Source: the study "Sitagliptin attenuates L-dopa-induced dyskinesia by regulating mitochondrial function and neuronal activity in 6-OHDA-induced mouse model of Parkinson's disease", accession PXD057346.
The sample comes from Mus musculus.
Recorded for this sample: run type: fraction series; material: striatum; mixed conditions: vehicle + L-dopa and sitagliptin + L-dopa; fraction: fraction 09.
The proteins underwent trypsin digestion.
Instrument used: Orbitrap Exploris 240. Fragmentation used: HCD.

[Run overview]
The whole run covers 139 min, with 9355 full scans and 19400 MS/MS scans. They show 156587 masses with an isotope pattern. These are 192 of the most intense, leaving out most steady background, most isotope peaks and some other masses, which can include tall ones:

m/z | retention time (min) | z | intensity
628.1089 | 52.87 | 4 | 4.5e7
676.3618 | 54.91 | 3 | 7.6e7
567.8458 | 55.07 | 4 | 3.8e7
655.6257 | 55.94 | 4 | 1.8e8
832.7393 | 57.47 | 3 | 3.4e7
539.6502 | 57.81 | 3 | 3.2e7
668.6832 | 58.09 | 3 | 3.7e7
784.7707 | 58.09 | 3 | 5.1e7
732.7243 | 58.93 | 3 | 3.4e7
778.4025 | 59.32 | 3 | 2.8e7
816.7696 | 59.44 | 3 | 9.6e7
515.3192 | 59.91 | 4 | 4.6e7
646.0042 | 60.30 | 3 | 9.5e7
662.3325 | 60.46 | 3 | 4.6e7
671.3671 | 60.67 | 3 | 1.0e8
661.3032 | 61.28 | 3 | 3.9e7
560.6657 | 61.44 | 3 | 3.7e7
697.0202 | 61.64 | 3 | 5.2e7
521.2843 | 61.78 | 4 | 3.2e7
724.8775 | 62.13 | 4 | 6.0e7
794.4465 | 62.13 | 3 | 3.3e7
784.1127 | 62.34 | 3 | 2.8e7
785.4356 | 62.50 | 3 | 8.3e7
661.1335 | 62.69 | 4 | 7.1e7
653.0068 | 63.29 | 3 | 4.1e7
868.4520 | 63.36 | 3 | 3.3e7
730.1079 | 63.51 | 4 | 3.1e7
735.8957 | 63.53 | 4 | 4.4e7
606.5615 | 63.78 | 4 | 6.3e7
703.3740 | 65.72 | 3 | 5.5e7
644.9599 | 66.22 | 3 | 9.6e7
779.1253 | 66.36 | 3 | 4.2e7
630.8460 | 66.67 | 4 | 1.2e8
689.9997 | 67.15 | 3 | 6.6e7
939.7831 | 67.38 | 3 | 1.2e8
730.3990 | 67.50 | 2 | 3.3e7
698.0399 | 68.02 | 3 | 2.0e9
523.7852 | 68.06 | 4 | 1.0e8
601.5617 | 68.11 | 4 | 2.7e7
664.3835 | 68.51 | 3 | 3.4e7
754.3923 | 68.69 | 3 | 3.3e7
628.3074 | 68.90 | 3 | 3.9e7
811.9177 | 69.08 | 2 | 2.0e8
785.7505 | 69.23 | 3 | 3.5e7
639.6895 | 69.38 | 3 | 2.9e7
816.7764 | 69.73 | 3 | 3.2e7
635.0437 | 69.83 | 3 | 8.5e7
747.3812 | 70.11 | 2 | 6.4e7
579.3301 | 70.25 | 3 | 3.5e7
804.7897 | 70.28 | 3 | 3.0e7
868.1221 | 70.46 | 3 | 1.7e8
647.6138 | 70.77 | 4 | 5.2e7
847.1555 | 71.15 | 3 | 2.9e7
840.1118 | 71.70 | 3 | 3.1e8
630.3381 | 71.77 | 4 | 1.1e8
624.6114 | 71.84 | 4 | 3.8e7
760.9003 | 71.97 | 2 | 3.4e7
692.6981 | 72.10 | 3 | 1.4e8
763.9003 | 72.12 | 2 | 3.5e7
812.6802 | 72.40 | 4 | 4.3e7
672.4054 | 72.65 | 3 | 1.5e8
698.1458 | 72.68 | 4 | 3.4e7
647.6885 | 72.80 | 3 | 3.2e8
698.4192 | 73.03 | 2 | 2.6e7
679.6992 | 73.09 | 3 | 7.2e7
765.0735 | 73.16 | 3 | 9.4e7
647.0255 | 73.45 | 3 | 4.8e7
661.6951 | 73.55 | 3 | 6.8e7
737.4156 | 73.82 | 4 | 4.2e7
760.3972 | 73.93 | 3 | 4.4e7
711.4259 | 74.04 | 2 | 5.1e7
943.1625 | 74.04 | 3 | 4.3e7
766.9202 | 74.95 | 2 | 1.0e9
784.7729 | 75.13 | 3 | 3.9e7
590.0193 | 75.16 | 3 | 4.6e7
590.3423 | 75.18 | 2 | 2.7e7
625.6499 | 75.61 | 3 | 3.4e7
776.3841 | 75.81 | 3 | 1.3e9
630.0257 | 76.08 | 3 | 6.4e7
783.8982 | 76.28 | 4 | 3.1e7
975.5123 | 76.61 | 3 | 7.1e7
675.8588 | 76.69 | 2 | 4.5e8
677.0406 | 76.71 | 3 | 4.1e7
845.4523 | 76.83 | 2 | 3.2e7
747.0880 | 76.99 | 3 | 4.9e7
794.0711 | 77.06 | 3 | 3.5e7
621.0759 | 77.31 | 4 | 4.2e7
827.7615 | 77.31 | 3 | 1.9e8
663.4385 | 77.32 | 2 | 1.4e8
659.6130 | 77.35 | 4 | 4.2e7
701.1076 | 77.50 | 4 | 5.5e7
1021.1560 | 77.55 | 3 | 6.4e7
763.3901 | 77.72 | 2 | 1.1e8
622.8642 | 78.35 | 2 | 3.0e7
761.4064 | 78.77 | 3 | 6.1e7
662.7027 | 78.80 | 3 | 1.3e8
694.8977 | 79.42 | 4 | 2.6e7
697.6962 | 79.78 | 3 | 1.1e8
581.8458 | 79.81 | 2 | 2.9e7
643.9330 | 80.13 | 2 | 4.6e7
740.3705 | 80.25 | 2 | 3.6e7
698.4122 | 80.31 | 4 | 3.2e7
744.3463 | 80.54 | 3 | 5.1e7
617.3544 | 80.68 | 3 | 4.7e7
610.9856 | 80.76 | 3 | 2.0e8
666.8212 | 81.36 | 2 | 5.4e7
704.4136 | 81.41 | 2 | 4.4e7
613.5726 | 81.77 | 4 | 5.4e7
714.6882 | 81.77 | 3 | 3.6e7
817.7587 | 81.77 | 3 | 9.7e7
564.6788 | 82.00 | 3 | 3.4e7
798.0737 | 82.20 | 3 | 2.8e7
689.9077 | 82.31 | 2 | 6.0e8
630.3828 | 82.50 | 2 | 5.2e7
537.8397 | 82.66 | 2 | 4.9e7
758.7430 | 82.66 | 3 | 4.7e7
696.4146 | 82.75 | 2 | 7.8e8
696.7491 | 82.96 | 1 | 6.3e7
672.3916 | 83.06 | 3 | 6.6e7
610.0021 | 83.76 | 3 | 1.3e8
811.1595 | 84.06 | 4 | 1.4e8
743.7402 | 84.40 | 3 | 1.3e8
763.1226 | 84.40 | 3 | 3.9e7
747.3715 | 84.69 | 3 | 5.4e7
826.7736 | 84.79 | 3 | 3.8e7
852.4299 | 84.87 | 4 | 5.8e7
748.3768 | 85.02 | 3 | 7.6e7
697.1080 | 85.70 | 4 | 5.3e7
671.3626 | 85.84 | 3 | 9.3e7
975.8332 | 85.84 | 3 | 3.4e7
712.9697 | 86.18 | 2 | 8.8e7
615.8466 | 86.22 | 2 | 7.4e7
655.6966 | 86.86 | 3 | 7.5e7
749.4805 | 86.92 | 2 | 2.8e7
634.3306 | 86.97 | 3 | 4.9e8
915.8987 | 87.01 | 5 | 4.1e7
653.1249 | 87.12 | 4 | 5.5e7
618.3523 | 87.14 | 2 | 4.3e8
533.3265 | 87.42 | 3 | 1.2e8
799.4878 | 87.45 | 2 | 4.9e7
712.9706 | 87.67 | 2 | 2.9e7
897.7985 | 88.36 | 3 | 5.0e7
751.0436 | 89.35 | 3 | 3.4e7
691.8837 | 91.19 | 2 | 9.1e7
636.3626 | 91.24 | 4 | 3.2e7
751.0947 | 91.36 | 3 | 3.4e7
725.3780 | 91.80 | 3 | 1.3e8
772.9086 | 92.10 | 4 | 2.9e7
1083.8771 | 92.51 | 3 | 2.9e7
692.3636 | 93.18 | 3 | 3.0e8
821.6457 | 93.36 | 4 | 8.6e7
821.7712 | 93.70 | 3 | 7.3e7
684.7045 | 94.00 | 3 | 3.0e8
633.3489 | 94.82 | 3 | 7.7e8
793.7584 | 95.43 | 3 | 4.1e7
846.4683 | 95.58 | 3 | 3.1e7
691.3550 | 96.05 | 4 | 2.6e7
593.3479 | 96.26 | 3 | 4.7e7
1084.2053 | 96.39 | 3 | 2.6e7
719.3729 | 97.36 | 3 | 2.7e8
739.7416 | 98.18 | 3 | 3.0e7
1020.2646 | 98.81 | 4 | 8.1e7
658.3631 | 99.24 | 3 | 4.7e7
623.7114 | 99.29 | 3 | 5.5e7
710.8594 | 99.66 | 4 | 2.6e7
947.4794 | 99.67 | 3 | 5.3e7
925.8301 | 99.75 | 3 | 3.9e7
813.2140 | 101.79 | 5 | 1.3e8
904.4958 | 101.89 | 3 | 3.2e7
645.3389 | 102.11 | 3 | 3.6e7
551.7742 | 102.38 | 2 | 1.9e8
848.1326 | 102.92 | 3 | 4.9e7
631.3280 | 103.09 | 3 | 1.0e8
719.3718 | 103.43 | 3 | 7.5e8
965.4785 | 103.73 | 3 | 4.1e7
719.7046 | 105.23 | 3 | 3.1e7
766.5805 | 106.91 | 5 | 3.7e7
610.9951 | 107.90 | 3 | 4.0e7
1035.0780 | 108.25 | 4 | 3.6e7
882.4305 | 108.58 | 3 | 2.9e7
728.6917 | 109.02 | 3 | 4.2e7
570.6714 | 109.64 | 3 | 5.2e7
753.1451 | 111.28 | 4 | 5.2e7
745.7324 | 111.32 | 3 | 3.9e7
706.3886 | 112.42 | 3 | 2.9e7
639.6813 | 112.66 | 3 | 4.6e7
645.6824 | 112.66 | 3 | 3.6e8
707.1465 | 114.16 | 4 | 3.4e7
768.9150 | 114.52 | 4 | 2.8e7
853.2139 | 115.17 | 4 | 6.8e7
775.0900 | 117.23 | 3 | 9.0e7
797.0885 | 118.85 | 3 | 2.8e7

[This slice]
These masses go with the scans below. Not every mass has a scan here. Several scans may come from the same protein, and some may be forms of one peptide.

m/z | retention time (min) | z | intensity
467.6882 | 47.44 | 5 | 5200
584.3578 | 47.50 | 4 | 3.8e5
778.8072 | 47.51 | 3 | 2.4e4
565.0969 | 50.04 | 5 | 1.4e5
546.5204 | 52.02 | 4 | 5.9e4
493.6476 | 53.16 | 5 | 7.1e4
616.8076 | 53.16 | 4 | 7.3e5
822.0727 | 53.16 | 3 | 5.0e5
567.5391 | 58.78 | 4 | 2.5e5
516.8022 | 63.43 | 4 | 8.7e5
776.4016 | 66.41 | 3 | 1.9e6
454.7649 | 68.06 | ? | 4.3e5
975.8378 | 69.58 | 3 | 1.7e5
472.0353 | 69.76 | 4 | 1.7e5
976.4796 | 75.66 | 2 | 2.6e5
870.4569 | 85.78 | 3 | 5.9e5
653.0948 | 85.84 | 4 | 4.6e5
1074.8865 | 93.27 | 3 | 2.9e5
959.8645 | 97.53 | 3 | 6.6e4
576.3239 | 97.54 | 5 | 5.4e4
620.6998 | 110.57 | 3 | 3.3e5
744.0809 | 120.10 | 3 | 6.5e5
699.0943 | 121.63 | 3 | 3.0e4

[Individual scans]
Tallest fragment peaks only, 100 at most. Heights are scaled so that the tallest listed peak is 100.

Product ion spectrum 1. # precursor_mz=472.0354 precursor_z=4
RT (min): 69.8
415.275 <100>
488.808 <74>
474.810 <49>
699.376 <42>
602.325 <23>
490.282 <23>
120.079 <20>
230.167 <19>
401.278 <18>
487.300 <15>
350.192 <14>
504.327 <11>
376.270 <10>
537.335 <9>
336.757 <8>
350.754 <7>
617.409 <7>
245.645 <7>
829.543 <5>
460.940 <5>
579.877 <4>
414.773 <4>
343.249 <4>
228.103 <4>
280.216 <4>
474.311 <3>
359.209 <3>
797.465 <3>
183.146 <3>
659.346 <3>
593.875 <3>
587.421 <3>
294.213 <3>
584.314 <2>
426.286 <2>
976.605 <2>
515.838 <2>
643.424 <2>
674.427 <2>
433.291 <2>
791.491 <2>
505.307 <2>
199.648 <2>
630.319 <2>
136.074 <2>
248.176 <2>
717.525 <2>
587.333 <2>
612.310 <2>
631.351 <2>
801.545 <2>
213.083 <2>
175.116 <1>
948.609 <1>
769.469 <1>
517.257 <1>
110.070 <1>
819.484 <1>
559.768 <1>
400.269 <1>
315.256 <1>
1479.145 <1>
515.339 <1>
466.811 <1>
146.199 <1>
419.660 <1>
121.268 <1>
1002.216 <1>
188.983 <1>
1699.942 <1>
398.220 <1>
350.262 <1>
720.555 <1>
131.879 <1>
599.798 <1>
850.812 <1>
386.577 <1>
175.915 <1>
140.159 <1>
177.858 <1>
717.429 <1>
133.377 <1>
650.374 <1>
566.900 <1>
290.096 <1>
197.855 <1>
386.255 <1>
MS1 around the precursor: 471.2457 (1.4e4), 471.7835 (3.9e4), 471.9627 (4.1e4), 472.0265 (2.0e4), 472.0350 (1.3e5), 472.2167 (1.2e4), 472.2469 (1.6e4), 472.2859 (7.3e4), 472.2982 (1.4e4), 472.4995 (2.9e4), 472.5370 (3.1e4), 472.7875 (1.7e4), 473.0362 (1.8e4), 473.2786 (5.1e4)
Identified fragments: y1 +K[+229.1629] 376.270; y2 +E 505.307; y3 +D[-18.0106] 602.325; y4 +P 699.376; y4++ 350.192; b1 +[+229.1629]-K[+229.1629] 587.421; b1++ 294.213; b2++ +I 350.754; b3 +E 829.543; b3++ 415.275; b4 +F 976.605; b4++ 488.808; b5++ +P 537.335; b6++ +L 593.875; y2-H2O 487.300; y3-H2O 584.314; y5-NH3++ 398.220; a3 801.545; a4 948.609; immonium F 120.079; intact tag 230.167
Putative IDs:
  [+229.1629]-K[+229.1629]IEFPLPD[-18.0106]EK[+229.1629] (60%)
  [+229.1629]-K[+229.1629]IEFPLPDE[-18.0106]K[+229.1629] (25%)
Source protein: 26S proteasome regulatory subunit 4 (Psmc1, P62192)

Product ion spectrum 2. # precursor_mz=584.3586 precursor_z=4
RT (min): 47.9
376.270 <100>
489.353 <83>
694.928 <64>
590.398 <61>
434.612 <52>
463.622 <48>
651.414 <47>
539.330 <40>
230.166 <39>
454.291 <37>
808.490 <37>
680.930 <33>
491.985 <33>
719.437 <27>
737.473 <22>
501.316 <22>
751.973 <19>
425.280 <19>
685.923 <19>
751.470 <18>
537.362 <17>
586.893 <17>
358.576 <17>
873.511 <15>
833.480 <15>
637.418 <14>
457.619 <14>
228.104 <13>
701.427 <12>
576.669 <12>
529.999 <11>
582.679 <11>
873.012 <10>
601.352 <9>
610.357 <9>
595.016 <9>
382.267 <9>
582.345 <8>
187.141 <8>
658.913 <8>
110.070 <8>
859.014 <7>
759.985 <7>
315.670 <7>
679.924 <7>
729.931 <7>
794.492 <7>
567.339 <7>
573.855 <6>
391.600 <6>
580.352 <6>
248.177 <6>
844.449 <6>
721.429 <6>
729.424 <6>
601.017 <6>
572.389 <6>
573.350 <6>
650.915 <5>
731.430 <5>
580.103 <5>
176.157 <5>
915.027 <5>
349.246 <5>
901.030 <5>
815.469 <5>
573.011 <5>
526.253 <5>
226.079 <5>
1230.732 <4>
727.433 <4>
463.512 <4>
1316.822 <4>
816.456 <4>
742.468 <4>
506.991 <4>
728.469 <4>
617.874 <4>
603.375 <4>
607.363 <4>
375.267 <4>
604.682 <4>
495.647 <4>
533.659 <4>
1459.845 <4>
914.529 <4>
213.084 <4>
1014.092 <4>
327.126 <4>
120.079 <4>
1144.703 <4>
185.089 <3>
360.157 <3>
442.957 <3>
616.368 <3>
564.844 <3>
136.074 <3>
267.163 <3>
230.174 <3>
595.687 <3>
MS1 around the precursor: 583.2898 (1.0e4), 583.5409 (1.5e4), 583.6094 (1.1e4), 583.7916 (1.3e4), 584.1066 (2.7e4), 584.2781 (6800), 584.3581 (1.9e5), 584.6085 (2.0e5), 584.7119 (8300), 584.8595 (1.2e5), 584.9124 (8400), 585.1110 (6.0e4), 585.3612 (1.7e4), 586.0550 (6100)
Identified fragments: y1 +K[+229.1629] 376.270; y2 +L 489.353; y3 +T 590.398; y4 +E 719.437; y5 +N 833.480; b3++ +[+229.1629]-K[+229.1629]K[+229.1629]E 537.362; b3+++ 358.576; b4++ +V 586.893; b4+++ 391.600; b5++ +E 651.414; b5+++ 434.612; b6++ +S 694.928; b6+++ 463.622; b7++ +L 751.470; b7+++ 501.316; b8++ +N 808.490; b8+++ 539.330; b9++ +E 873.012; b9+++ 582.345; y3-H2O 572.389; y4-H2O 701.427; y5-H2O 815.469; y5-NH3 816.456; b6-H2O++ 685.923; b7-H2O++ 742.468; b10-H2O++ 914.529; b10-NH3++ 915.027; precursor-NH3++++ 580.103; intact tag 230.166; precursor-NH3++++ isotope 580.352; b9+++ isotope 582.679; b7++ isotope 751.973; b9++ isotope 873.511
Putative IDs:
  [+229.1629]-K[+229.1629]K[+229.1629]EVESLNETLK[+229.1629] (99%)
Source protein: Golgin subfamily A member 4 (Golga4, Q91VW5)

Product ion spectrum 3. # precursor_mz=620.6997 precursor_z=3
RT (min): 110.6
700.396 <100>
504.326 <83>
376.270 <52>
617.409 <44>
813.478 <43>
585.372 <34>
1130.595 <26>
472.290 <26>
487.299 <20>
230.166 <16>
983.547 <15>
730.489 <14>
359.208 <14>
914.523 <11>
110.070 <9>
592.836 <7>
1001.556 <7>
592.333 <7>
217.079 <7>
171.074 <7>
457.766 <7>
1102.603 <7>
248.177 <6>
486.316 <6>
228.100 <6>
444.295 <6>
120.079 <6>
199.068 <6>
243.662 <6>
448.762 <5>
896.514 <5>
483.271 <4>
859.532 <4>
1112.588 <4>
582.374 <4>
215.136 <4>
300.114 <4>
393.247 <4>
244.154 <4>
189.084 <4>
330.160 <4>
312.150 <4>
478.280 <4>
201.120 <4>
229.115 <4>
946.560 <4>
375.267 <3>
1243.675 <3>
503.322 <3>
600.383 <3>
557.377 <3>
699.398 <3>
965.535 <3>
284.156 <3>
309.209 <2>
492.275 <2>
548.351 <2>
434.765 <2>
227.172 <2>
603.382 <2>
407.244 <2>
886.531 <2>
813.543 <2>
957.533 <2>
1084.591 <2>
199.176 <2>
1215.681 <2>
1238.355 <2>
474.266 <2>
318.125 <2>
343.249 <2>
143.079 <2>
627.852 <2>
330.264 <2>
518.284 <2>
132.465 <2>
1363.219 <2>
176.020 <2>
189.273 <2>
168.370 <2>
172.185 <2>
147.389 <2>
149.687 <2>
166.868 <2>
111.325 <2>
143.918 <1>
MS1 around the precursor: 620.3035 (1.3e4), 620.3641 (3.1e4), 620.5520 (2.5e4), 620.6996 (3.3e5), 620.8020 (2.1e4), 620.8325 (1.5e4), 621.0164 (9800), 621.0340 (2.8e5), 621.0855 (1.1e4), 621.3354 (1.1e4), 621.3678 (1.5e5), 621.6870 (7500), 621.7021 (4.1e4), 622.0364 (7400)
Identified fragments: y1 +K[+229.1629] 376.270; y2 +Q 504.326; y3 +L 617.409; y3++ 309.209; y4 +L 730.489; y5 +E 859.532; y6 +S 946.560; b1 +[+229.1629]-E 359.208; b2 +I 472.290; b3 +L 585.372; b4 +N[+0.9840] 700.396; b5 +L 813.478; b6 +T 914.523; b7 +S 1001.556; b8 +E 1130.595; b9 +L 1243.675; y2-H2O 486.316; y2-NH3 487.299; y2-NH3++ 244.154; y3-NH3 600.383; b6-H2O 896.514; b7-H2O 983.547; b8-H2O 1112.588; a2 444.295; a3 557.377; a6 886.531; a8 1102.603; a9 1215.681; int TS-H2O 171.074; int TS 189.084; int SE-H2O 199.068; int IL-CO 199.176; int LN[+0.9840]-CO 201.120; int LT 215.136; int SE 217.079; int IL 227.172; int LN[+0.9840] 229.115; int TSE-H2O 300.114; int N[+0.9840]LT-H2O 312.150; int TSE 318.125; int N[+0.9840]LT 330.160; intact tag 230.166
Putative IDs:
  [+229.1629]-EILN[+0.9840]LTSELLQK[+229.1629] (99%)
Source protein: Actin-histidine N-methyltransferase (Setd3, Q91WC0)

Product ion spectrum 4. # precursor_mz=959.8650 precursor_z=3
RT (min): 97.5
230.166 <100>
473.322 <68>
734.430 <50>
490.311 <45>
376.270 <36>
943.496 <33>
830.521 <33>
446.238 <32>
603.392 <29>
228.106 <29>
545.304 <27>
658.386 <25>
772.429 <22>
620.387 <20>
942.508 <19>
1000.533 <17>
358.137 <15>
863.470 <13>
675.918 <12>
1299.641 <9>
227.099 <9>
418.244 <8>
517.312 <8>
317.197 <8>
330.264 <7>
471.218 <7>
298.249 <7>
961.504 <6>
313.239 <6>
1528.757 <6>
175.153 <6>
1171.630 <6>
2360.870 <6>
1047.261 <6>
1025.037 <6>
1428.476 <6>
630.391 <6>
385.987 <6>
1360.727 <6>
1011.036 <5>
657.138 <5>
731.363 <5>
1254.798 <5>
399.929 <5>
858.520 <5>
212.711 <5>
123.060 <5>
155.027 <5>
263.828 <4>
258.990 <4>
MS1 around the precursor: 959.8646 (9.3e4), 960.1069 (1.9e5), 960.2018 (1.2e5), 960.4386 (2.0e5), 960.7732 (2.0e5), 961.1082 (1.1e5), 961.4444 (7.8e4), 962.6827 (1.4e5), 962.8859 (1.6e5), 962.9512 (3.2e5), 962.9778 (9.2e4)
Identified fragments: y1 +K[+229.1629] 376.270; y2 +P 473.322; y3 +F 620.387; y5 +PL 830.521; y7++ +K[+229.1629]Y 675.918; b1 +[+229.1629]-S 317.197; b2 +E 446.238; b3 +V 545.304; b4 +L 658.386; b5 +N 772.429; b7 +ID 1000.533; b10 +SPD 1299.641; a2 418.244; a3 517.312; a4 630.391; int PDLDK[+229.1629]Y 961.504; intact tag 230.166
Putative IDs:
  [+229.1629]-SEVLNIDSPDLDK[+229.1629]YPLFPK[+229.1629] (99%)
Source protein: tRNA wybutosine-synthesizing protein 5 (Tyw5, A2RSX7)

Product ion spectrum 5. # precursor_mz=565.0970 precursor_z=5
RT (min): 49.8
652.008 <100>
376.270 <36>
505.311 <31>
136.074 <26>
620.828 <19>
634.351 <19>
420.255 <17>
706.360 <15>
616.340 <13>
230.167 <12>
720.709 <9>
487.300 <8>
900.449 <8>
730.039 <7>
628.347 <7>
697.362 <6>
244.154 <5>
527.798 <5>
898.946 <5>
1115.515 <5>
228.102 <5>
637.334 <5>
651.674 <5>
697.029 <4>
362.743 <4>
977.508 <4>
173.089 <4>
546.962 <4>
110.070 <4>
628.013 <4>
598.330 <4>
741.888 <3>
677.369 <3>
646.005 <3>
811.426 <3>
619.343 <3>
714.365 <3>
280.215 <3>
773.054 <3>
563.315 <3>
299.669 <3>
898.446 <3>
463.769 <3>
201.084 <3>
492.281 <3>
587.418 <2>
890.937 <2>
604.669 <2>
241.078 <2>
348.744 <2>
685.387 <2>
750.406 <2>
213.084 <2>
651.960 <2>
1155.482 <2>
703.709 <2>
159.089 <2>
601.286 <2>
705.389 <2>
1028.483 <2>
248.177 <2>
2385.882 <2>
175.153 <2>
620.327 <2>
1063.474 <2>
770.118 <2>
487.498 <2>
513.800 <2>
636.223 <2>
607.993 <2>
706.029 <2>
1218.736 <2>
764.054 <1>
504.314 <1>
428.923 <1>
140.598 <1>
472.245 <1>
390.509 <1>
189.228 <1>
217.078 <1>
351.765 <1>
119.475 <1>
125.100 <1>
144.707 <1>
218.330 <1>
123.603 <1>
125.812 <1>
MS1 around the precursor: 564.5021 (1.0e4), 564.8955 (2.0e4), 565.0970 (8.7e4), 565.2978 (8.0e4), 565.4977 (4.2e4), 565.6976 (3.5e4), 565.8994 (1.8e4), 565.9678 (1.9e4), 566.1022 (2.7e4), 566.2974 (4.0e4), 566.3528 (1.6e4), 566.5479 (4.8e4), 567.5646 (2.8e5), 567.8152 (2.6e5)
Identified fragments: y1 +K[+229.1629] 376.270; y2 +E 505.311; y3 +E 634.351; y4 +A 705.389; b1 +[+229.1629]-K[+229.1629] 587.418; b2++ +H 362.743; b3++ +D 420.255; b4++ +S 463.769; b5++ +G 492.281; b6++ +A 527.798; b7++ +A 563.315; b8++ +D 620.828; b9++ +L 677.369; b10++ +E 741.888; b11+++ +R 546.962; b14++ +VTD 977.508; b14+++ 652.008; b15+++ +Y 706.360; b16+++ +A 730.039; b17+++ +E 773.054; y2-H2O 487.300; y2-H2O++ 244.154; y3-H2O 616.340; b11-NH3++ 811.426; int AE-CO 173.089; int AE 201.084; int TD 217.078; int RVTD 472.245; immonium H 110.070; immonium Y 136.074; intact tag 230.167
Putative IDs:
  [+229.1629]-K[+229.1629]HDSGAADLERVTDYAEEK[+229.1629] (99%)
Source protein: Huntingtin-interacting protein K (Hypk, Q9CR41)

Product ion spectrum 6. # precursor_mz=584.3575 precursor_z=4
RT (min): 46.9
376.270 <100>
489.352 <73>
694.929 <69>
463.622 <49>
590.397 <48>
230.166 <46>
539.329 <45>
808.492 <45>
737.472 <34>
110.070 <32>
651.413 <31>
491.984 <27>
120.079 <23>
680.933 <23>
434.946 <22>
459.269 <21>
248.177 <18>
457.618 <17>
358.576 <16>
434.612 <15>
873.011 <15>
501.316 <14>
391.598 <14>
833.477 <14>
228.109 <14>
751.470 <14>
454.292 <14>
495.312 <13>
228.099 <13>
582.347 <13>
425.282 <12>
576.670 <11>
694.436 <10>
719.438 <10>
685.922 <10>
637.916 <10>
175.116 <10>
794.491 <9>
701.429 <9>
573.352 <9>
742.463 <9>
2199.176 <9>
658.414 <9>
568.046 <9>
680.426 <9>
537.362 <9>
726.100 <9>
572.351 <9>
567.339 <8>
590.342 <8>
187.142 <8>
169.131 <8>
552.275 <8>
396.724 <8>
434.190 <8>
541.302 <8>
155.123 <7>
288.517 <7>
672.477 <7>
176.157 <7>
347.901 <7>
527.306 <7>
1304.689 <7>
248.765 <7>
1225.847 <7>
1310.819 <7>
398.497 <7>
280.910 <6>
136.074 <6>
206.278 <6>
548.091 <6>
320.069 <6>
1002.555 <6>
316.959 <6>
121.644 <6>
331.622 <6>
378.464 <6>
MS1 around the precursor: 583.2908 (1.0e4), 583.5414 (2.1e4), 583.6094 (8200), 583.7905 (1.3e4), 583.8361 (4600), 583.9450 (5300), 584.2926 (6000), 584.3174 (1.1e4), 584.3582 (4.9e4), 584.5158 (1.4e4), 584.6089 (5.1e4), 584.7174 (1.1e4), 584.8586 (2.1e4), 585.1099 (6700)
The same precursor as scan 2. The peaks in common include scan 2's b8+++, b9++, b9+++, y1, y2, y3, y4 and y5.
Identified fragments: y1 +K[+229.1629] 376.270; y2 +L 489.352; y3 +T 590.397; y4 +E 719.438; y5 +N 833.477; b3++ +[+229.1629]-K[+229.1629]K[+229.1629]E 537.362; b3+++ 358.576; b4+++ +V 391.598; b5++ +E 651.413; b5+++ 434.612; b6++ +S 694.929; b6+++ 463.622; b7++ +L 751.470; b7+++ 501.316; b8++ +N 808.492; b8+++ 539.329; b9++ +E 873.011; b9+++ 582.347; y4-H2O 701.429; b6-H2O++ 685.922; b7-H2O++ 742.463; intact tag 230.166; b5+++ isotope 434.946
Putative IDs:
  [+229.1629]-K[+229.1629]K[+229.1629]EVESLNETLK[+229.1629] (99%)
Source protein: Golgin subfamily A member 4 (Golga4, Q91VW5)

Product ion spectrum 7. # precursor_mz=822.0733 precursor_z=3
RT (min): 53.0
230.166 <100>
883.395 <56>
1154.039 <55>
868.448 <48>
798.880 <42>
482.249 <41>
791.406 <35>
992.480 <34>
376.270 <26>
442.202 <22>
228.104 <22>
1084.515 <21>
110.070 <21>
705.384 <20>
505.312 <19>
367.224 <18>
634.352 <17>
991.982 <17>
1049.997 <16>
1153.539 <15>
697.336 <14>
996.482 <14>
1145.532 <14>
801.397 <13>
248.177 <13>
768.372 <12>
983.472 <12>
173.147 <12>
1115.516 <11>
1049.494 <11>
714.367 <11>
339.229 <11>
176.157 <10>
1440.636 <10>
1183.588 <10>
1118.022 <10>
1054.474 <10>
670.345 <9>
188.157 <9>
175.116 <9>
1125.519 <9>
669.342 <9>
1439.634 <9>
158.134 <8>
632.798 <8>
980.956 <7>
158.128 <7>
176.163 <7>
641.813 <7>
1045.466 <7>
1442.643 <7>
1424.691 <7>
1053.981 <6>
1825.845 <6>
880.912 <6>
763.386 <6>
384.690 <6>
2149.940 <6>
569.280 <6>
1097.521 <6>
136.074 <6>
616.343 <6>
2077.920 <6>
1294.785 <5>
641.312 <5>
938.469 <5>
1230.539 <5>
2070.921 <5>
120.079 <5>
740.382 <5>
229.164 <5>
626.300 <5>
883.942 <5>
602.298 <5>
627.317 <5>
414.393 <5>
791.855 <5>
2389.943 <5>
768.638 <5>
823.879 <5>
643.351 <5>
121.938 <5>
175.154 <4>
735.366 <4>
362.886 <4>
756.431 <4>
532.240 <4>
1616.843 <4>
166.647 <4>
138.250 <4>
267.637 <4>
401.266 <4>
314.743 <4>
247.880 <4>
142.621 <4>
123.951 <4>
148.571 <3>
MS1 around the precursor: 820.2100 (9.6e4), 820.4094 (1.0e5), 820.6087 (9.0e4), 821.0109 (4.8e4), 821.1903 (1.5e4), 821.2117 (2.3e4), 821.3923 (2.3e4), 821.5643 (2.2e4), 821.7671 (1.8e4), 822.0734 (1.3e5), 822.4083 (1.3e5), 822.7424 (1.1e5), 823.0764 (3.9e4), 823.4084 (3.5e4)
Compared with scan 5, the neutral mass is about 357.25 Da lighter. The peaks in common include scan 5's y1, y2, y3 and y4. Moved by the same mass, divided by the ion's charge: scan 5's b7++ to 384.690 (b6++ here), b8++ to 442.202 (b7++ here), b14++ to 798.880 (b13++ here).
Identified fragments: y1 +K[+229.1629] 376.270; y2 +E 505.312; y3 +E 634.352; y4 +A 705.384; y5 +Y 868.448; y6 +D 983.472; y7 +T 1084.515; y8 +V 1183.588; y9++ +R 670.345; y11++ +LE 791.406; y16++ 991.982; y17++ +D 1049.494; b1 +[+229.1629]-H 367.224; b2 +D 482.249; b3 +S 569.280; b4 +G 626.300; b5 +A 697.336; b6 +A 768.372; b6++ 384.690; b7 +D 883.395; b7++ 442.202; b8 +L 996.482; b9 +E 1125.519; b10++ +R 641.312; b13++ +VTD 798.880; y3-H2O 616.343; b10-NH3++ 632.798; b17-H2O 2070.921; a1 339.229; a5 669.342; a6 740.382; a9 1097.521; immonium H 110.070; immonium Y 136.074; intact tag 230.166; b10++ isotope 641.813; y16++ isotope 992.480; y17++ isotope 1049.997
Putative IDs:
  [+229.1629]-HDSGAADLERVTDYAEEK[+229.1629] (99%)
Source protein: Huntingtin-interacting protein K (Hypk, Q9CR41)

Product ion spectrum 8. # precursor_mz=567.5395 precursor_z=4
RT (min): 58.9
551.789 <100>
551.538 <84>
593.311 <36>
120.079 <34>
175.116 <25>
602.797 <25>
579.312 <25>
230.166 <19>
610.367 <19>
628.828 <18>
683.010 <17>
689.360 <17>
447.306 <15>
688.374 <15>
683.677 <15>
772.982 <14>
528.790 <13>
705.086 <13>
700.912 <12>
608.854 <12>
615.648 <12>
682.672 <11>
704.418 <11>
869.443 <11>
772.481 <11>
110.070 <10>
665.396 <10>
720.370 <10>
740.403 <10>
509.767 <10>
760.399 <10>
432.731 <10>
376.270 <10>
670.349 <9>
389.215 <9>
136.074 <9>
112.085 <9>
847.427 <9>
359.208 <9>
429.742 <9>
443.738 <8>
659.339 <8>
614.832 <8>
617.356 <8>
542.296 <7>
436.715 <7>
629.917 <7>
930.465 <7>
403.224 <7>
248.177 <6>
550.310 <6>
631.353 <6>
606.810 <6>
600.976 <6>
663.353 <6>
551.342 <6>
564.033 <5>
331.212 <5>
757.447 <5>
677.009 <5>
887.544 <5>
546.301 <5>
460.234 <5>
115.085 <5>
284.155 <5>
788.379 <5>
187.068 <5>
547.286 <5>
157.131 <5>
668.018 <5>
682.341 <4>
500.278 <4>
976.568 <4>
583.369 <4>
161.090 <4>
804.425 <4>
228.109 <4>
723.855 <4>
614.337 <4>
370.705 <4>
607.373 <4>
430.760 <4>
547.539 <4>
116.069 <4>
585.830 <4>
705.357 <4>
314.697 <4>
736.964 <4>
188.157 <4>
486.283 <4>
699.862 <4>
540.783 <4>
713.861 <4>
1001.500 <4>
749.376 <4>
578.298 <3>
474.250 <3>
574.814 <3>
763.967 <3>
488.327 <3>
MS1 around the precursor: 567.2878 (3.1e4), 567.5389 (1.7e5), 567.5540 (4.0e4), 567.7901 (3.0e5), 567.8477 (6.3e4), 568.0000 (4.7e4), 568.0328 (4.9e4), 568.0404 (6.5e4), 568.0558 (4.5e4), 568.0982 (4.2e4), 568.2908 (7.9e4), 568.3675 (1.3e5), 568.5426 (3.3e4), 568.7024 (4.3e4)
Identified fragments: y1 +R 175.116; y3 +VE 403.224; y6++ +AFR 389.215; y7++ +S 432.731; b1 +[+229.1629]-E 359.208; b3++ +LR 314.697; b5++ +EE 443.738; b6++ +L 500.278; b7++ +G 528.790; b8++ +E 593.311; b9++ +A 628.828; y4-NH3 542.296; y5-H2O 688.374; y5-NH3 689.360; y6-NH3 760.399; y7-NH3 847.427; b4-NH3 740.403; b4-NH3++ 370.705; b5-NH3 869.443; a1 331.212; precursor-CH4SO++++ 551.538; immonium R-NH3 112.085; immonium F 120.079; intact tag 230.166; precursor-CH4SO++++ isotope 551.789
Putative IDs:
  [+229.1629]-ELREELGEAM[+15.9949]SAFRVER (99%)
Source protein: U8 snoRNA-decapping enzyme (Nudt16, Q6P3D0)

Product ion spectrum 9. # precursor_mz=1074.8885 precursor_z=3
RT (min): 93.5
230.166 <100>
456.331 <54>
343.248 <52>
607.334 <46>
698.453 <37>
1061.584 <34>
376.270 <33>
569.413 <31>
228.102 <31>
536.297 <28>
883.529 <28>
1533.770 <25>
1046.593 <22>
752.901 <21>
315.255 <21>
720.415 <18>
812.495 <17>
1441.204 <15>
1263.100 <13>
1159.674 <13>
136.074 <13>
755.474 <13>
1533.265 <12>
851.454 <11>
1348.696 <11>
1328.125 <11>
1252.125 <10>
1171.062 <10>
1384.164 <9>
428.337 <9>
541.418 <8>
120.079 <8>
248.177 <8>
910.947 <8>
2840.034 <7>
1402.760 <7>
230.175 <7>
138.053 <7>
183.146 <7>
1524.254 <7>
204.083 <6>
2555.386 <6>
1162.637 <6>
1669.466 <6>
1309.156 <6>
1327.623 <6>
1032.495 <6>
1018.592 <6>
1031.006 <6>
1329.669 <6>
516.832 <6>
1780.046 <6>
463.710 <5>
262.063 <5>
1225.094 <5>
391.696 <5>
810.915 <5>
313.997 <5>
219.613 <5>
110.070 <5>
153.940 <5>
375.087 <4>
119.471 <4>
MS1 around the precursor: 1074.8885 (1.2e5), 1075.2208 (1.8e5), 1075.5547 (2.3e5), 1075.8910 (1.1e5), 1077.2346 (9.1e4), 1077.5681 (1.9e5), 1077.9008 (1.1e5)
Identified fragments: y1 +K[+229.1629] 376.270; y2 +C[+57.0215] 536.297; y3 +A 607.334; y4 +I 720.415; y5 +M 851.454; y7 +PL 1061.584; y8 +T 1162.637; y10 +GE 1348.696; y11++ +R 752.901; y14++ +SND 910.947; y16++ +NE 1032.495; y21++ 1263.100; y22++ +E 1327.623; y23++ +L 1384.164; b1 +[+229.1629]-L 343.248; b2 +L 456.331; b3 +L 569.413; b4 +E 698.453; b5 +G 755.474; b6 +G 812.495; b7 +A 883.529; b8 +Y 1046.593; b9 +I 1159.674; b11 +NE 1402.760; b17++ 1031.006; b21++ 1252.125; a1 315.255; a2 428.337; a3 541.418; a8 1018.592; immonium Y 136.074; intact tag 230.166; y22++ isotope 1328.125
Putative IDs:
  [+229.1629]-LLLEGGAYINESNDRGETPLMIAC[+57.0215]K[+229.1629] (99%)
Source protein: Ankyrin repeat domain-containing protein 34B (Ankrd34b, Q3UUF8)

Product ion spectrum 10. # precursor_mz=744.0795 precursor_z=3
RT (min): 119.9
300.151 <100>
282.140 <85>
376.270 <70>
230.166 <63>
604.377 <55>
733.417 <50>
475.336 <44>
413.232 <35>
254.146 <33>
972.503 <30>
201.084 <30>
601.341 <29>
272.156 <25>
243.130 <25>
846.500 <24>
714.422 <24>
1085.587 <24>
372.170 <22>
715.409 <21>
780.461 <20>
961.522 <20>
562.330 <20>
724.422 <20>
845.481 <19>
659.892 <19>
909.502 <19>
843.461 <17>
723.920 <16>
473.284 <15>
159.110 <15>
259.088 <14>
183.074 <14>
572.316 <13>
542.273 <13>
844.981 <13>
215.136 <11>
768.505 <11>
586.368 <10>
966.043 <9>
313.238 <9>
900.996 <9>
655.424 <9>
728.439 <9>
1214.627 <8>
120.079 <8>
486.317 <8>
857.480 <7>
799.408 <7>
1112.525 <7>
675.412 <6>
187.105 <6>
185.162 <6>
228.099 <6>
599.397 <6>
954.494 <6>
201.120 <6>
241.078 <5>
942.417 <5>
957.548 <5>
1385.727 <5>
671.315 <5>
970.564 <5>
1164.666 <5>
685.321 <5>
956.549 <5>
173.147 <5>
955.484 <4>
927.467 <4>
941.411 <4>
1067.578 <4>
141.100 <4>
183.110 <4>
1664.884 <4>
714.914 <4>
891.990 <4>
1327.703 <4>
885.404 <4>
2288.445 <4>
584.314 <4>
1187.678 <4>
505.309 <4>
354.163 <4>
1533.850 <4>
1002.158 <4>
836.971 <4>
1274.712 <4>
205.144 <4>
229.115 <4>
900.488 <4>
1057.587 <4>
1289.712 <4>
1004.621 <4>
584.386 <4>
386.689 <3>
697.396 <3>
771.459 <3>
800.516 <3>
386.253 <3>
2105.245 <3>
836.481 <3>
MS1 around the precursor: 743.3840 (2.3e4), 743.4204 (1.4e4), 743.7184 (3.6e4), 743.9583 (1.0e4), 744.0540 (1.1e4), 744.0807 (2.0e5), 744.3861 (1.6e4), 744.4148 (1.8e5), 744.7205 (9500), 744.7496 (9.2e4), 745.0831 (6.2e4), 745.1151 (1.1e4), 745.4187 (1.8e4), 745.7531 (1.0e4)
Identified fragments: y1 +K[+229.1629] 376.270; y2 +V 475.336; y3 +E 604.377; y4 +E 733.417; y5 +L 846.500; y6 +D 961.522; y7++ +K[+229.1629] 659.892; y8++ +Q 723.920; y9++ +L 780.461; y10++ +E 844.981; y11++ +E 909.502; y12++ +L 966.043; b2 +[+42.0106]-AS 201.084; b3 +V 300.151; b4 +L 413.232; b5 +E 542.273; b6 +E 671.315; y3-H2O 586.368; y4-H2O 715.409; y8-H2O++ 714.914; y9-H2O++ 771.459; y11-H2O++ 900.488; y11-NH3++ 900.996; b2-H2O 183.074; b3-H2O 282.140; a3 272.156; int SV-CO 159.110; int SV 187.105; int DL-CO 201.120; int LE-CO 215.136; int DL 229.115; int EE-H2O 241.078; int LE 243.130; int EE 259.088; int LEE-H2O 354.163; int LEE 372.170; int K[+229.1629]D 473.284; int QK[+229.1629] 486.317; int LQK[+229.1629] 599.397; int QK[+229.1629]D 601.341; int LQK[+229.1629]D 714.422; int ELQK[+229.1629] 728.439; intact tag 230.166; y8++ isotope 724.422; y10++ isotope 845.481
Putative IDs:
  [+42.0106]-ASVLEELQK[+229.1629]DLEEVK[+229.1629] (99%)
Source protein: Calcyclin-binding protein (Cacybp, Q9CXW3)

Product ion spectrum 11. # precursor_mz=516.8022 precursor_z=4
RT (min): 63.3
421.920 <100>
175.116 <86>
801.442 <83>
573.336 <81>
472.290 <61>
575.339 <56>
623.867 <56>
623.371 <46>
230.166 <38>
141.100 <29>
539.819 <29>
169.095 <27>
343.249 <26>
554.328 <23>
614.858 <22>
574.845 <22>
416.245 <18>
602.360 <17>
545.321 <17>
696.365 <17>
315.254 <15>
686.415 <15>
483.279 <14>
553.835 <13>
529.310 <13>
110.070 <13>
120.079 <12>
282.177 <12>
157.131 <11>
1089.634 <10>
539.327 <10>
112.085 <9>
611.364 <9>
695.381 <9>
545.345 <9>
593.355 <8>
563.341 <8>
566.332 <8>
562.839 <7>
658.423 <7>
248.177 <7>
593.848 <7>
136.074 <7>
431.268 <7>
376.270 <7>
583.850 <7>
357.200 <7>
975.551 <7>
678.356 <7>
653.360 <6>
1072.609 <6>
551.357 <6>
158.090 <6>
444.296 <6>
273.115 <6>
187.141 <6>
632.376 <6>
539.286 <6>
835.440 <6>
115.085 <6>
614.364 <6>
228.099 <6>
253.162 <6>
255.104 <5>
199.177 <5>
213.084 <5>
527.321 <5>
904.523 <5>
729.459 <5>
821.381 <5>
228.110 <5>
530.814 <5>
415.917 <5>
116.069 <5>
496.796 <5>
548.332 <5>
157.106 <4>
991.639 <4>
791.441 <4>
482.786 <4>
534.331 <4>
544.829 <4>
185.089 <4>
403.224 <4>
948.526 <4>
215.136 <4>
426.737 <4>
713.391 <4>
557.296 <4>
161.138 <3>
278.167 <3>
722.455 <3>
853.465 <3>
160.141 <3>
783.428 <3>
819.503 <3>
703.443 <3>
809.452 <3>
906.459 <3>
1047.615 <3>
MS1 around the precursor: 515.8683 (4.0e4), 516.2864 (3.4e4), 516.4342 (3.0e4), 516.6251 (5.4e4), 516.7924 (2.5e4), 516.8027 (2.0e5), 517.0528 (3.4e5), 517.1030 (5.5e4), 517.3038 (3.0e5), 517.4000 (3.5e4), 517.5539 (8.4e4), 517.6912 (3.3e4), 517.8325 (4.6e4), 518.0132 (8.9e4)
Identified fragments: y1 +R 175.116; y3 +ID 403.224; y6 +PGR 713.391; y6++ 357.200; y9++ +LIR 548.332; y10++ +A 583.850; y11++ +P 632.376; y11+++ 421.920; b1 +[+229.1629]-I 343.249; b2 +E 472.290; b3 +T 573.336; b4 +L 686.415; b5 +D 801.442; y1-H2O 157.106; y1-NH3 158.090; y2-NH3 273.115; y6-H2O 695.381; y6-NH3 696.365; y7-NH3++ 426.737; y8-H2O++ 482.786; y8-NH3++ 483.279; y9-H2O++ 539.327; y9-NH3++ 539.819; y10-H2O++ 574.845; y10-NH3++ 575.339; y11-H2O++ 623.371; y11-NH3++ 623.867; b5-H2O 783.428; a1 315.254; a2 444.296; a3 545.345; a4 658.423; int PA-CO 141.100; int PA 169.095; int DP-CO 185.089; int TL-CO 187.141; int DP 213.084; int TL 215.136; int PAL 282.177; int PGRID 539.286; int PALIR 551.357; immonium R-NH3 112.085; intact tag 230.166
Putative IDs:
  [+229.1629]-IETLDPALIRPGRIDR (99%)
Source protein: 26S proteasome regulatory subunit 4 (Psmc1, P62192)

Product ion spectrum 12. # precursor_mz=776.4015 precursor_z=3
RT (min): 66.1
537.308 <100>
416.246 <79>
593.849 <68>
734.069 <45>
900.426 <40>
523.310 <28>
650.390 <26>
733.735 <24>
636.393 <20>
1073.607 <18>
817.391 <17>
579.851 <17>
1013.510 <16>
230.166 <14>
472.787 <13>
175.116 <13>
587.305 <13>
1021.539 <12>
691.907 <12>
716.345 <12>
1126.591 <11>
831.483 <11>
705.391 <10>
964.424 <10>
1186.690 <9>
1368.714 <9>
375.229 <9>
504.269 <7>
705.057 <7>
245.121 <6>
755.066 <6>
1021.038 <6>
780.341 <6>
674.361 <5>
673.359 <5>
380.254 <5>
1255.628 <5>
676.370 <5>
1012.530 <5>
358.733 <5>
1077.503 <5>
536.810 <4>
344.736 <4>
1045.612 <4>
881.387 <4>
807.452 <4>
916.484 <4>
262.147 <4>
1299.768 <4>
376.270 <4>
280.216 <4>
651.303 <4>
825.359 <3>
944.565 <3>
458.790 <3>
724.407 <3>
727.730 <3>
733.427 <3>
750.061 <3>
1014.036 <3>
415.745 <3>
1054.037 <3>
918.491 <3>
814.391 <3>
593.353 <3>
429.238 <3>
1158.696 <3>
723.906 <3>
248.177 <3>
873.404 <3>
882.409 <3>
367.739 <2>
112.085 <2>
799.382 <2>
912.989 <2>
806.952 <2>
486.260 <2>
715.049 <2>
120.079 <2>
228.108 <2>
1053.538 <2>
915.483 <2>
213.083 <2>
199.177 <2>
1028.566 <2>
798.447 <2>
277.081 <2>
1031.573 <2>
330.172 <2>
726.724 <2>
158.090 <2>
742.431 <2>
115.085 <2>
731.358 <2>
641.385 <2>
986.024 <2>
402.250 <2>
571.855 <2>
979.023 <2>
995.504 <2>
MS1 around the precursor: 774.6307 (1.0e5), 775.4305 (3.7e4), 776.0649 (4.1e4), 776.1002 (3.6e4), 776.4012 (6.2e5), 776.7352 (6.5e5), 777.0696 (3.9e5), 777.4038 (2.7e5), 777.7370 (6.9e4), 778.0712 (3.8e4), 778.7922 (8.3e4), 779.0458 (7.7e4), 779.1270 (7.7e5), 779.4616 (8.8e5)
Identified fragments: y1 +R 175.116; y2 +S 262.147; y3 +I 375.229; y4 +E 504.269; y5 +M[+15.9949] 651.303; y6 +E 780.341; y7 +T 881.387; b2++ +[+229.1629]-K[+229.1629]E 358.733; b3 +D 831.483; b3++ 416.246; b4 +L 944.565; b4++ 472.787; b5 +E 1073.607; b5++ 537.308; b6 +L 1186.690; b6++ 593.849; b7 +I 1299.768; b7++ 650.390; b8++ +M[+15.9949] 723.906; y1-NH3 158.090; y2-NH3 245.121; y4-H2O 486.260; y5-CH4SO 587.305; y6-CH4SO 716.345; y7-CH4SO 817.391; y8-CH4SO 964.424; y9-CH4SO 1077.503; b7-H2O++ 641.385; a5 1045.612; a6 1158.696; precursor-CH4SO+++ 755.066; int EM[+15.9949] 277.081; immonium R-NH3 112.085; intact tag 230.166; b8++ isotope 724.407
Putative IDs:
  [+229.1629]-K[+229.1629]EDLELIM[+15.9949]TEM[+15.9949]EISR (99%)
Source protein: Huntingtin-interacting protein K (Hypk, Q9CR41)

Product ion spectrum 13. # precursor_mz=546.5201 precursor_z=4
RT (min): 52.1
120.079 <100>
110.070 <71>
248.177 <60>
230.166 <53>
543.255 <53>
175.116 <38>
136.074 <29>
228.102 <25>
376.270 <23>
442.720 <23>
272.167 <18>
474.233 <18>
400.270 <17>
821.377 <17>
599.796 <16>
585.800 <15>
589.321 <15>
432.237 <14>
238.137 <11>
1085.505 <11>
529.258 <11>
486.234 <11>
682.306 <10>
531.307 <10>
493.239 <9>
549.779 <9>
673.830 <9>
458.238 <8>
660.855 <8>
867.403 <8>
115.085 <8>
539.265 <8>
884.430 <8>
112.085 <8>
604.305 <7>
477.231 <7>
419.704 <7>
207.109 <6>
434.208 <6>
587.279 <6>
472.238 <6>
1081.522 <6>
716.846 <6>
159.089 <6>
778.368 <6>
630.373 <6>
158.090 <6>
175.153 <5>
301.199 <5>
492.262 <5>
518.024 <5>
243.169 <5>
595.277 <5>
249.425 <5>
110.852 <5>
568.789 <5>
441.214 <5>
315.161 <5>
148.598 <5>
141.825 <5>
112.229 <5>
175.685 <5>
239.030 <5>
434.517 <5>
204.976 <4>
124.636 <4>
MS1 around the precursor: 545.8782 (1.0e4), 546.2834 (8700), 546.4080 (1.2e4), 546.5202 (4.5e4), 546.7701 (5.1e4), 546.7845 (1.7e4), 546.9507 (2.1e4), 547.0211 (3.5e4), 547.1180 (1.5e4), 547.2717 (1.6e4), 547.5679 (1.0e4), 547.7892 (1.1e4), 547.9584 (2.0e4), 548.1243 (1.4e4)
Identified fragments: y1 +R 175.116; y4++ +SGR 238.137; y5 +E 604.305; y7++ +SF 419.704; y8++ +F 493.239; y9++ +L 549.779; b5 884.430; b5++ 442.720; b6++ +S 486.234; b7 +N 1085.505; b7++ 543.255; b8++ +L 599.796; b10++ +FS 716.846; y1-NH3 158.090; y4-NH3 458.238; y5-NH3 587.279; y7-NH3 821.377; y9-NH3 1081.522; b3-NH3 589.321; b5-NH3 867.403; b5-NH3++ 434.208; b6-H2O++ 477.231; int SNL 315.161; immonium R-NH3 112.085; immonium F 120.079; immonium Y 136.074; intact tag 230.166
Putative IDs:
  [+229.1629]-RYGYDSNLFSFESGRR (99%)
Source protein: Fibroblast growth factor receptor substrate 3 (Frs3, Q91WJ0) (or a close relative)

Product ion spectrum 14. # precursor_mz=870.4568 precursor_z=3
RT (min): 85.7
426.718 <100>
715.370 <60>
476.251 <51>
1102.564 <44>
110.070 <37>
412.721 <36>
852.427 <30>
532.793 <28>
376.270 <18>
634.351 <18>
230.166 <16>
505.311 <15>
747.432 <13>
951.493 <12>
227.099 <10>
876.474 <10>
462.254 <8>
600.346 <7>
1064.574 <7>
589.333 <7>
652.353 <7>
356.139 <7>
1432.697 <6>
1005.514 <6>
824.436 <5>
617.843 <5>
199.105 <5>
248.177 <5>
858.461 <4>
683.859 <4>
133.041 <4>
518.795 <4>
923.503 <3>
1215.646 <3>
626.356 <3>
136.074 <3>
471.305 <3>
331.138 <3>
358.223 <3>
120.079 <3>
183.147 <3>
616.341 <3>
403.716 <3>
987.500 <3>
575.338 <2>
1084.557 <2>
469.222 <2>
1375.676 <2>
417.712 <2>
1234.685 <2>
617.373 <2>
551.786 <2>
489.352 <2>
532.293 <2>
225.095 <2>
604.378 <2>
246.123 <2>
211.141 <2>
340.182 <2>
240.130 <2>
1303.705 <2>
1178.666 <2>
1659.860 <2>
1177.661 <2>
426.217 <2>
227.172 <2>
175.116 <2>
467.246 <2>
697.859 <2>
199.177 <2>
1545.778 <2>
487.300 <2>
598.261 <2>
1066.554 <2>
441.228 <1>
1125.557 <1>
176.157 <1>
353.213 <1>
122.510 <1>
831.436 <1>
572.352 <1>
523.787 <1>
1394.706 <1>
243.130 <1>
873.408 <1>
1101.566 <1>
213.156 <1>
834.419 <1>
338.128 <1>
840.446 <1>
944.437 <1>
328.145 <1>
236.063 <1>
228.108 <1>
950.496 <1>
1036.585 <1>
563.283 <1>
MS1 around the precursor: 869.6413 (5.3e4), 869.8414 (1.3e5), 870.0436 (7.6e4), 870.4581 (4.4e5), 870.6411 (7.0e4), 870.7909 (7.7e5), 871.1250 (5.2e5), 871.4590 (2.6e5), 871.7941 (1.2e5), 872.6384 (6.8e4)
Identified fragments: y1 +K[+229.1629] 376.270; y2 +E 505.311; y3 +E 634.351; y4 +L 747.432; y5 +E 876.474; y6 +E 1005.514; y7 +P 1102.564; y7++ 551.786; y8 +L 1215.646; y9 +C[+57.0215] 1375.676; y10 +G 1432.697; y11 +I 1545.778; b1 +[+229.1629]-Q 358.223; b2 +L 471.305; b3 +E 600.346; b4 +D 715.370; b5 +H 852.427; b5++ 426.718; b6 +V 951.493; b6++ 476.251; b7 +L 1064.574; b7++ 532.793; b8 +I 1177.661; b8++ 589.333; b9 +G 1234.685; b9++ 617.843; b10 +C[+57.0215] 1394.706; b10++ 697.859; y2-H2O 487.300; y3-H2O 616.341; y5-H2O 858.461; y6-H2O 987.500; y7-H2O 1084.557; b5-H2O 834.419; b5-H2O++ 417.712; b6-H2O++ 467.246; b7-H2O++ 523.787; a3 572.352; a5 824.436; a6 923.503; a7 1036.585; int LP-CO 183.147; int PE-CO 199.105; int LI-CO 199.177; int LP 211.141; int VL 213.156; int PE 227.099; int LI 227.172; int LE 243.130; int IGC[+57.0215] 331.138; int PEE-H2O 338.128; int LPE 340.182; int PEE 356.139; int LPEE 469.222; int PEELE 598.261; immonium H 110.070; immonium C(cam) 133.041; intact tag 230.166; b8 isotope 1178.666
Putative IDs:
  [+229.1629]-QLEDHVLIGC[+57.0215]LPEELEEK[+229.1629] (99%)
Source protein: Golgin subfamily A member 4 (Golga4, Q91VW5)

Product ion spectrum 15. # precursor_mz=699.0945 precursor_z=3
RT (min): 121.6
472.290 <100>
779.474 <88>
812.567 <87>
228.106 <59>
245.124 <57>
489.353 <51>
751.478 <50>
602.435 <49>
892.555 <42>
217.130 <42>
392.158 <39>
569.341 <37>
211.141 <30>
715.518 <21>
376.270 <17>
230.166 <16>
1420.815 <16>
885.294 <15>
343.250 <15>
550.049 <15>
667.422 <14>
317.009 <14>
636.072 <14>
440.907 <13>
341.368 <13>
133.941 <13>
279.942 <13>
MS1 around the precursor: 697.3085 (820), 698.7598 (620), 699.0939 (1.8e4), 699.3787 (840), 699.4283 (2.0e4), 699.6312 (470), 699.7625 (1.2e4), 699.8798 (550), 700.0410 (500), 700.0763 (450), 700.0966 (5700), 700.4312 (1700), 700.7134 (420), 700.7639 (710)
Identified fragments: y1 +K[+229.1629] 376.270; y2 +I 489.353; y3 +L 602.435; y4 +L 715.518; y5 +P 812.567; b1 +[+229.1629]-L 343.250; b2 +E 472.290; b3 +P 569.341; b5 +PL 779.474; b6 +I 892.555; a5 751.478; int PL 211.141; int PF-CO 217.130; int PF 245.124; int PFM[+15.9949] 392.158; intact tag 230.166
Putative IDs:
  [+229.1629]-LEPPLIPFM[+15.9949]PLLIK[+229.1629] (99%)
Source protein: Rap guanine nucleotide exchange factor 4 (Rapgef4, Q9EQZ6)

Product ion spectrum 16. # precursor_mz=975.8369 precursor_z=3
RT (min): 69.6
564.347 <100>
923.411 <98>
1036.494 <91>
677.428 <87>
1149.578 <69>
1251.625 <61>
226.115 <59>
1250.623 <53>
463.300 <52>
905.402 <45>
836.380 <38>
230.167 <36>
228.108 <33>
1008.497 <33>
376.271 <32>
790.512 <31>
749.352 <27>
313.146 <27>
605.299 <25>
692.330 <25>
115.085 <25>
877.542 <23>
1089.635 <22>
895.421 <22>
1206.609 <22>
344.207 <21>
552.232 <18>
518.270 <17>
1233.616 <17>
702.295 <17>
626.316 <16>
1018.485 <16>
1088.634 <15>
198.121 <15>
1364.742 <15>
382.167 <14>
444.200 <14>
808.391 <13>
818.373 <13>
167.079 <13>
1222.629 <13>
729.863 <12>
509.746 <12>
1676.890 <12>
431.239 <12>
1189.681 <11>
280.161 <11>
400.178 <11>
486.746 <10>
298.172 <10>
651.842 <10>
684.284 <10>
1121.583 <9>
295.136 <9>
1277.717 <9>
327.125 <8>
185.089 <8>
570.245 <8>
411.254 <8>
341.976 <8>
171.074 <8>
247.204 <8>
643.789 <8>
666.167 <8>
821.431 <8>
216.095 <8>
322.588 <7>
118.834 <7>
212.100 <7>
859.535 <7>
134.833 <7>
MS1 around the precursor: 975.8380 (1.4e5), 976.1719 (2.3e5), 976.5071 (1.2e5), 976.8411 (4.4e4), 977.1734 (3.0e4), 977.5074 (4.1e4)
Identified fragments: y1 +K[+229.1629] 376.271; y2 +S 463.300; y3 +T 564.347; y4 +L 677.428; y5 +L 790.512; y6 +S 877.542; y8 +NP 1088.634; y9 +T 1189.681; b1 +[+229.1629]-N 344.207; b2 +S 431.239; b3 +S 518.270; b4 +S 605.299; b5 +S 692.330; b6 +G 749.352; b7 +S 836.380; b8 +S 923.411; b9 +L 1036.494; b10 +L 1149.578; b11 +T 1250.623; y6-H2O 859.535; b7-H2O 818.373; b8-H2O 905.402; b9-H2O 1018.485; a7 808.391; a8 895.421; a9 1008.497; a10 1121.583; a11 1222.629; int PS-H2O 167.079; int PS 185.089; int PQ-CO 198.121; int NP 212.100; int QS 216.095; int PQ 226.115; int PSL-H2O 280.161; int PQS-H2O 295.136; int PSL 298.172; int PQS 313.146; int PQSS 400.178; int PSLL 411.254; intact tag 230.167; b11 isotope 1251.625
Putative IDs:
  [+229.1629]-NSSSSGSSLLTPQSSSTNPSLLTSK[+229.1629] (99%)
Source protein: CDKN2A-interacting protein (Cdkn2aip, Q8BI72)

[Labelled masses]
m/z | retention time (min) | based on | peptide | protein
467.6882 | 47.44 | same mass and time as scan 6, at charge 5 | [+229.1629]-K[+229.1629]K[+229.1629]EVESLNETLK[+229.1629] | Golga4
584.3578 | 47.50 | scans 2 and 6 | [+229.1629]-K[+229.1629]K[+229.1629]EVESLNETLK[+229.1629] | Golga4
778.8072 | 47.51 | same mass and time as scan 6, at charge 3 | [+229.1629]-K[+229.1629]K[+229.1629]EVESLNETLK[+229.1629] | Golga4
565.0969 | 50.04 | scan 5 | [+229.1629]-K[+229.1629]HDSGAADLERVTDYAEEK[+229.1629] | Hypk
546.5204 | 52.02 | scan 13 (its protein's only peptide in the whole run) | [+229.1629]-RYGYDSNLFSFESGRR | Frs3 (or a close relative) (rests on one peptide)
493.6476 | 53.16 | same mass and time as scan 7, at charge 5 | [+229.1629]-HDSGAADLERVTDYAEEK[+229.1629] | Hypk
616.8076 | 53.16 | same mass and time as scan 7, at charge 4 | [+229.1629]-HDSGAADLERVTDYAEEK[+229.1629] | Hypk
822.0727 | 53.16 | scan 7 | [+229.1629]-HDSGAADLERVTDYAEEK[+229.1629] | Hypk
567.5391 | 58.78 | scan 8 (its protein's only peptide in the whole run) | [+229.1629]-ELREELGEAM[+15.9949]SAFRVER | Nudt16 (rests on one peptide)
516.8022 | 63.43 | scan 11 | [+229.1629]-IETLDPALIRPGRIDR | Psmc1
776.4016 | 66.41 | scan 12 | [+229.1629]-K[+229.1629]EDLELIM[+15.9949]TEM[+15.9949]EISR | Hypk
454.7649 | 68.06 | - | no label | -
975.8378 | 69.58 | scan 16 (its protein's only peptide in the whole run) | [+229.1629]-NSSSSGSSLLTPQSSSTNPSLLTSK[+229.1629] | Cdkn2aip (rests on one peptide)
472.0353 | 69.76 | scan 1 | [+229.1629]-K[+229.1629]IEFPLPD[-18.0106]EK[+229.1629] (site uncertain) | Psmc1
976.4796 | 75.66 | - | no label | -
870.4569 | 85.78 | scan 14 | [+229.1629]-QLEDHVLIGC[+57.0215]LPEELEEK[+229.1629] | Golga4
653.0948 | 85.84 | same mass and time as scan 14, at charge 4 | [+229.1629]-QLEDHVLIGC[+57.0215]LPEELEEK[+229.1629] | Golga4
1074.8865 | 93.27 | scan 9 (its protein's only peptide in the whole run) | [+229.1629]-LLLEGGAYINESNDRGETPLMIAC[+57.0215]K[+229.1629] | Ankrd34b (rests on one peptide)
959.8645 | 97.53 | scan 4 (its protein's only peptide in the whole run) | [+229.1629]-SEVLNIDSPDLDK[+229.1629]YPLFPK[+229.1629] | Tyw5 (rests on one peptide)
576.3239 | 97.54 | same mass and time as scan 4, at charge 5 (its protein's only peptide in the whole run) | [+229.1629]-SEVLNIDSPDLDK[+229.1629]YPLFPK[+229.1629] | Tyw5 (rests on one peptide)
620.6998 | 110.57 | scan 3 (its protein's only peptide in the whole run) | [+229.1629]-EILN[+0.9840]LTSELLQK[+229.1629] | Setd3 (rests on one peptide)
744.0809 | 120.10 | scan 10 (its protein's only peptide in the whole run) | [+42.0106]-ASVLEELQK[+229.1629]DLEEVK[+229.1629] | Cacybp (rests on one peptide)
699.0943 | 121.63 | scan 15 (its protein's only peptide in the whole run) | [+229.1629]-LEPPLIPFM[+15.9949]PLLIK[+229.1629] | Rapgef4 (rests on one peptide)

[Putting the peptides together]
- Scans 1 and 11: 2 peptides of 26S proteasome regulatory subunit 4 (Psmc1, P62192). These scans cover residues 334-359 of its 440 residues.
- Scans 2, 6 and 14: 2 peptides of Golgin subfamily A member 4 (Golga4, Q91VW5). These scans cover residues 1553-1564 and 1800-1817 of its 2238 residues.
- Scans 5, 7 and 12: 3 peptides of Huntingtin-interacting protein K (Hypk, Q9CR41). These scans cover residues 27-45 and 84-98 of its 121 residues.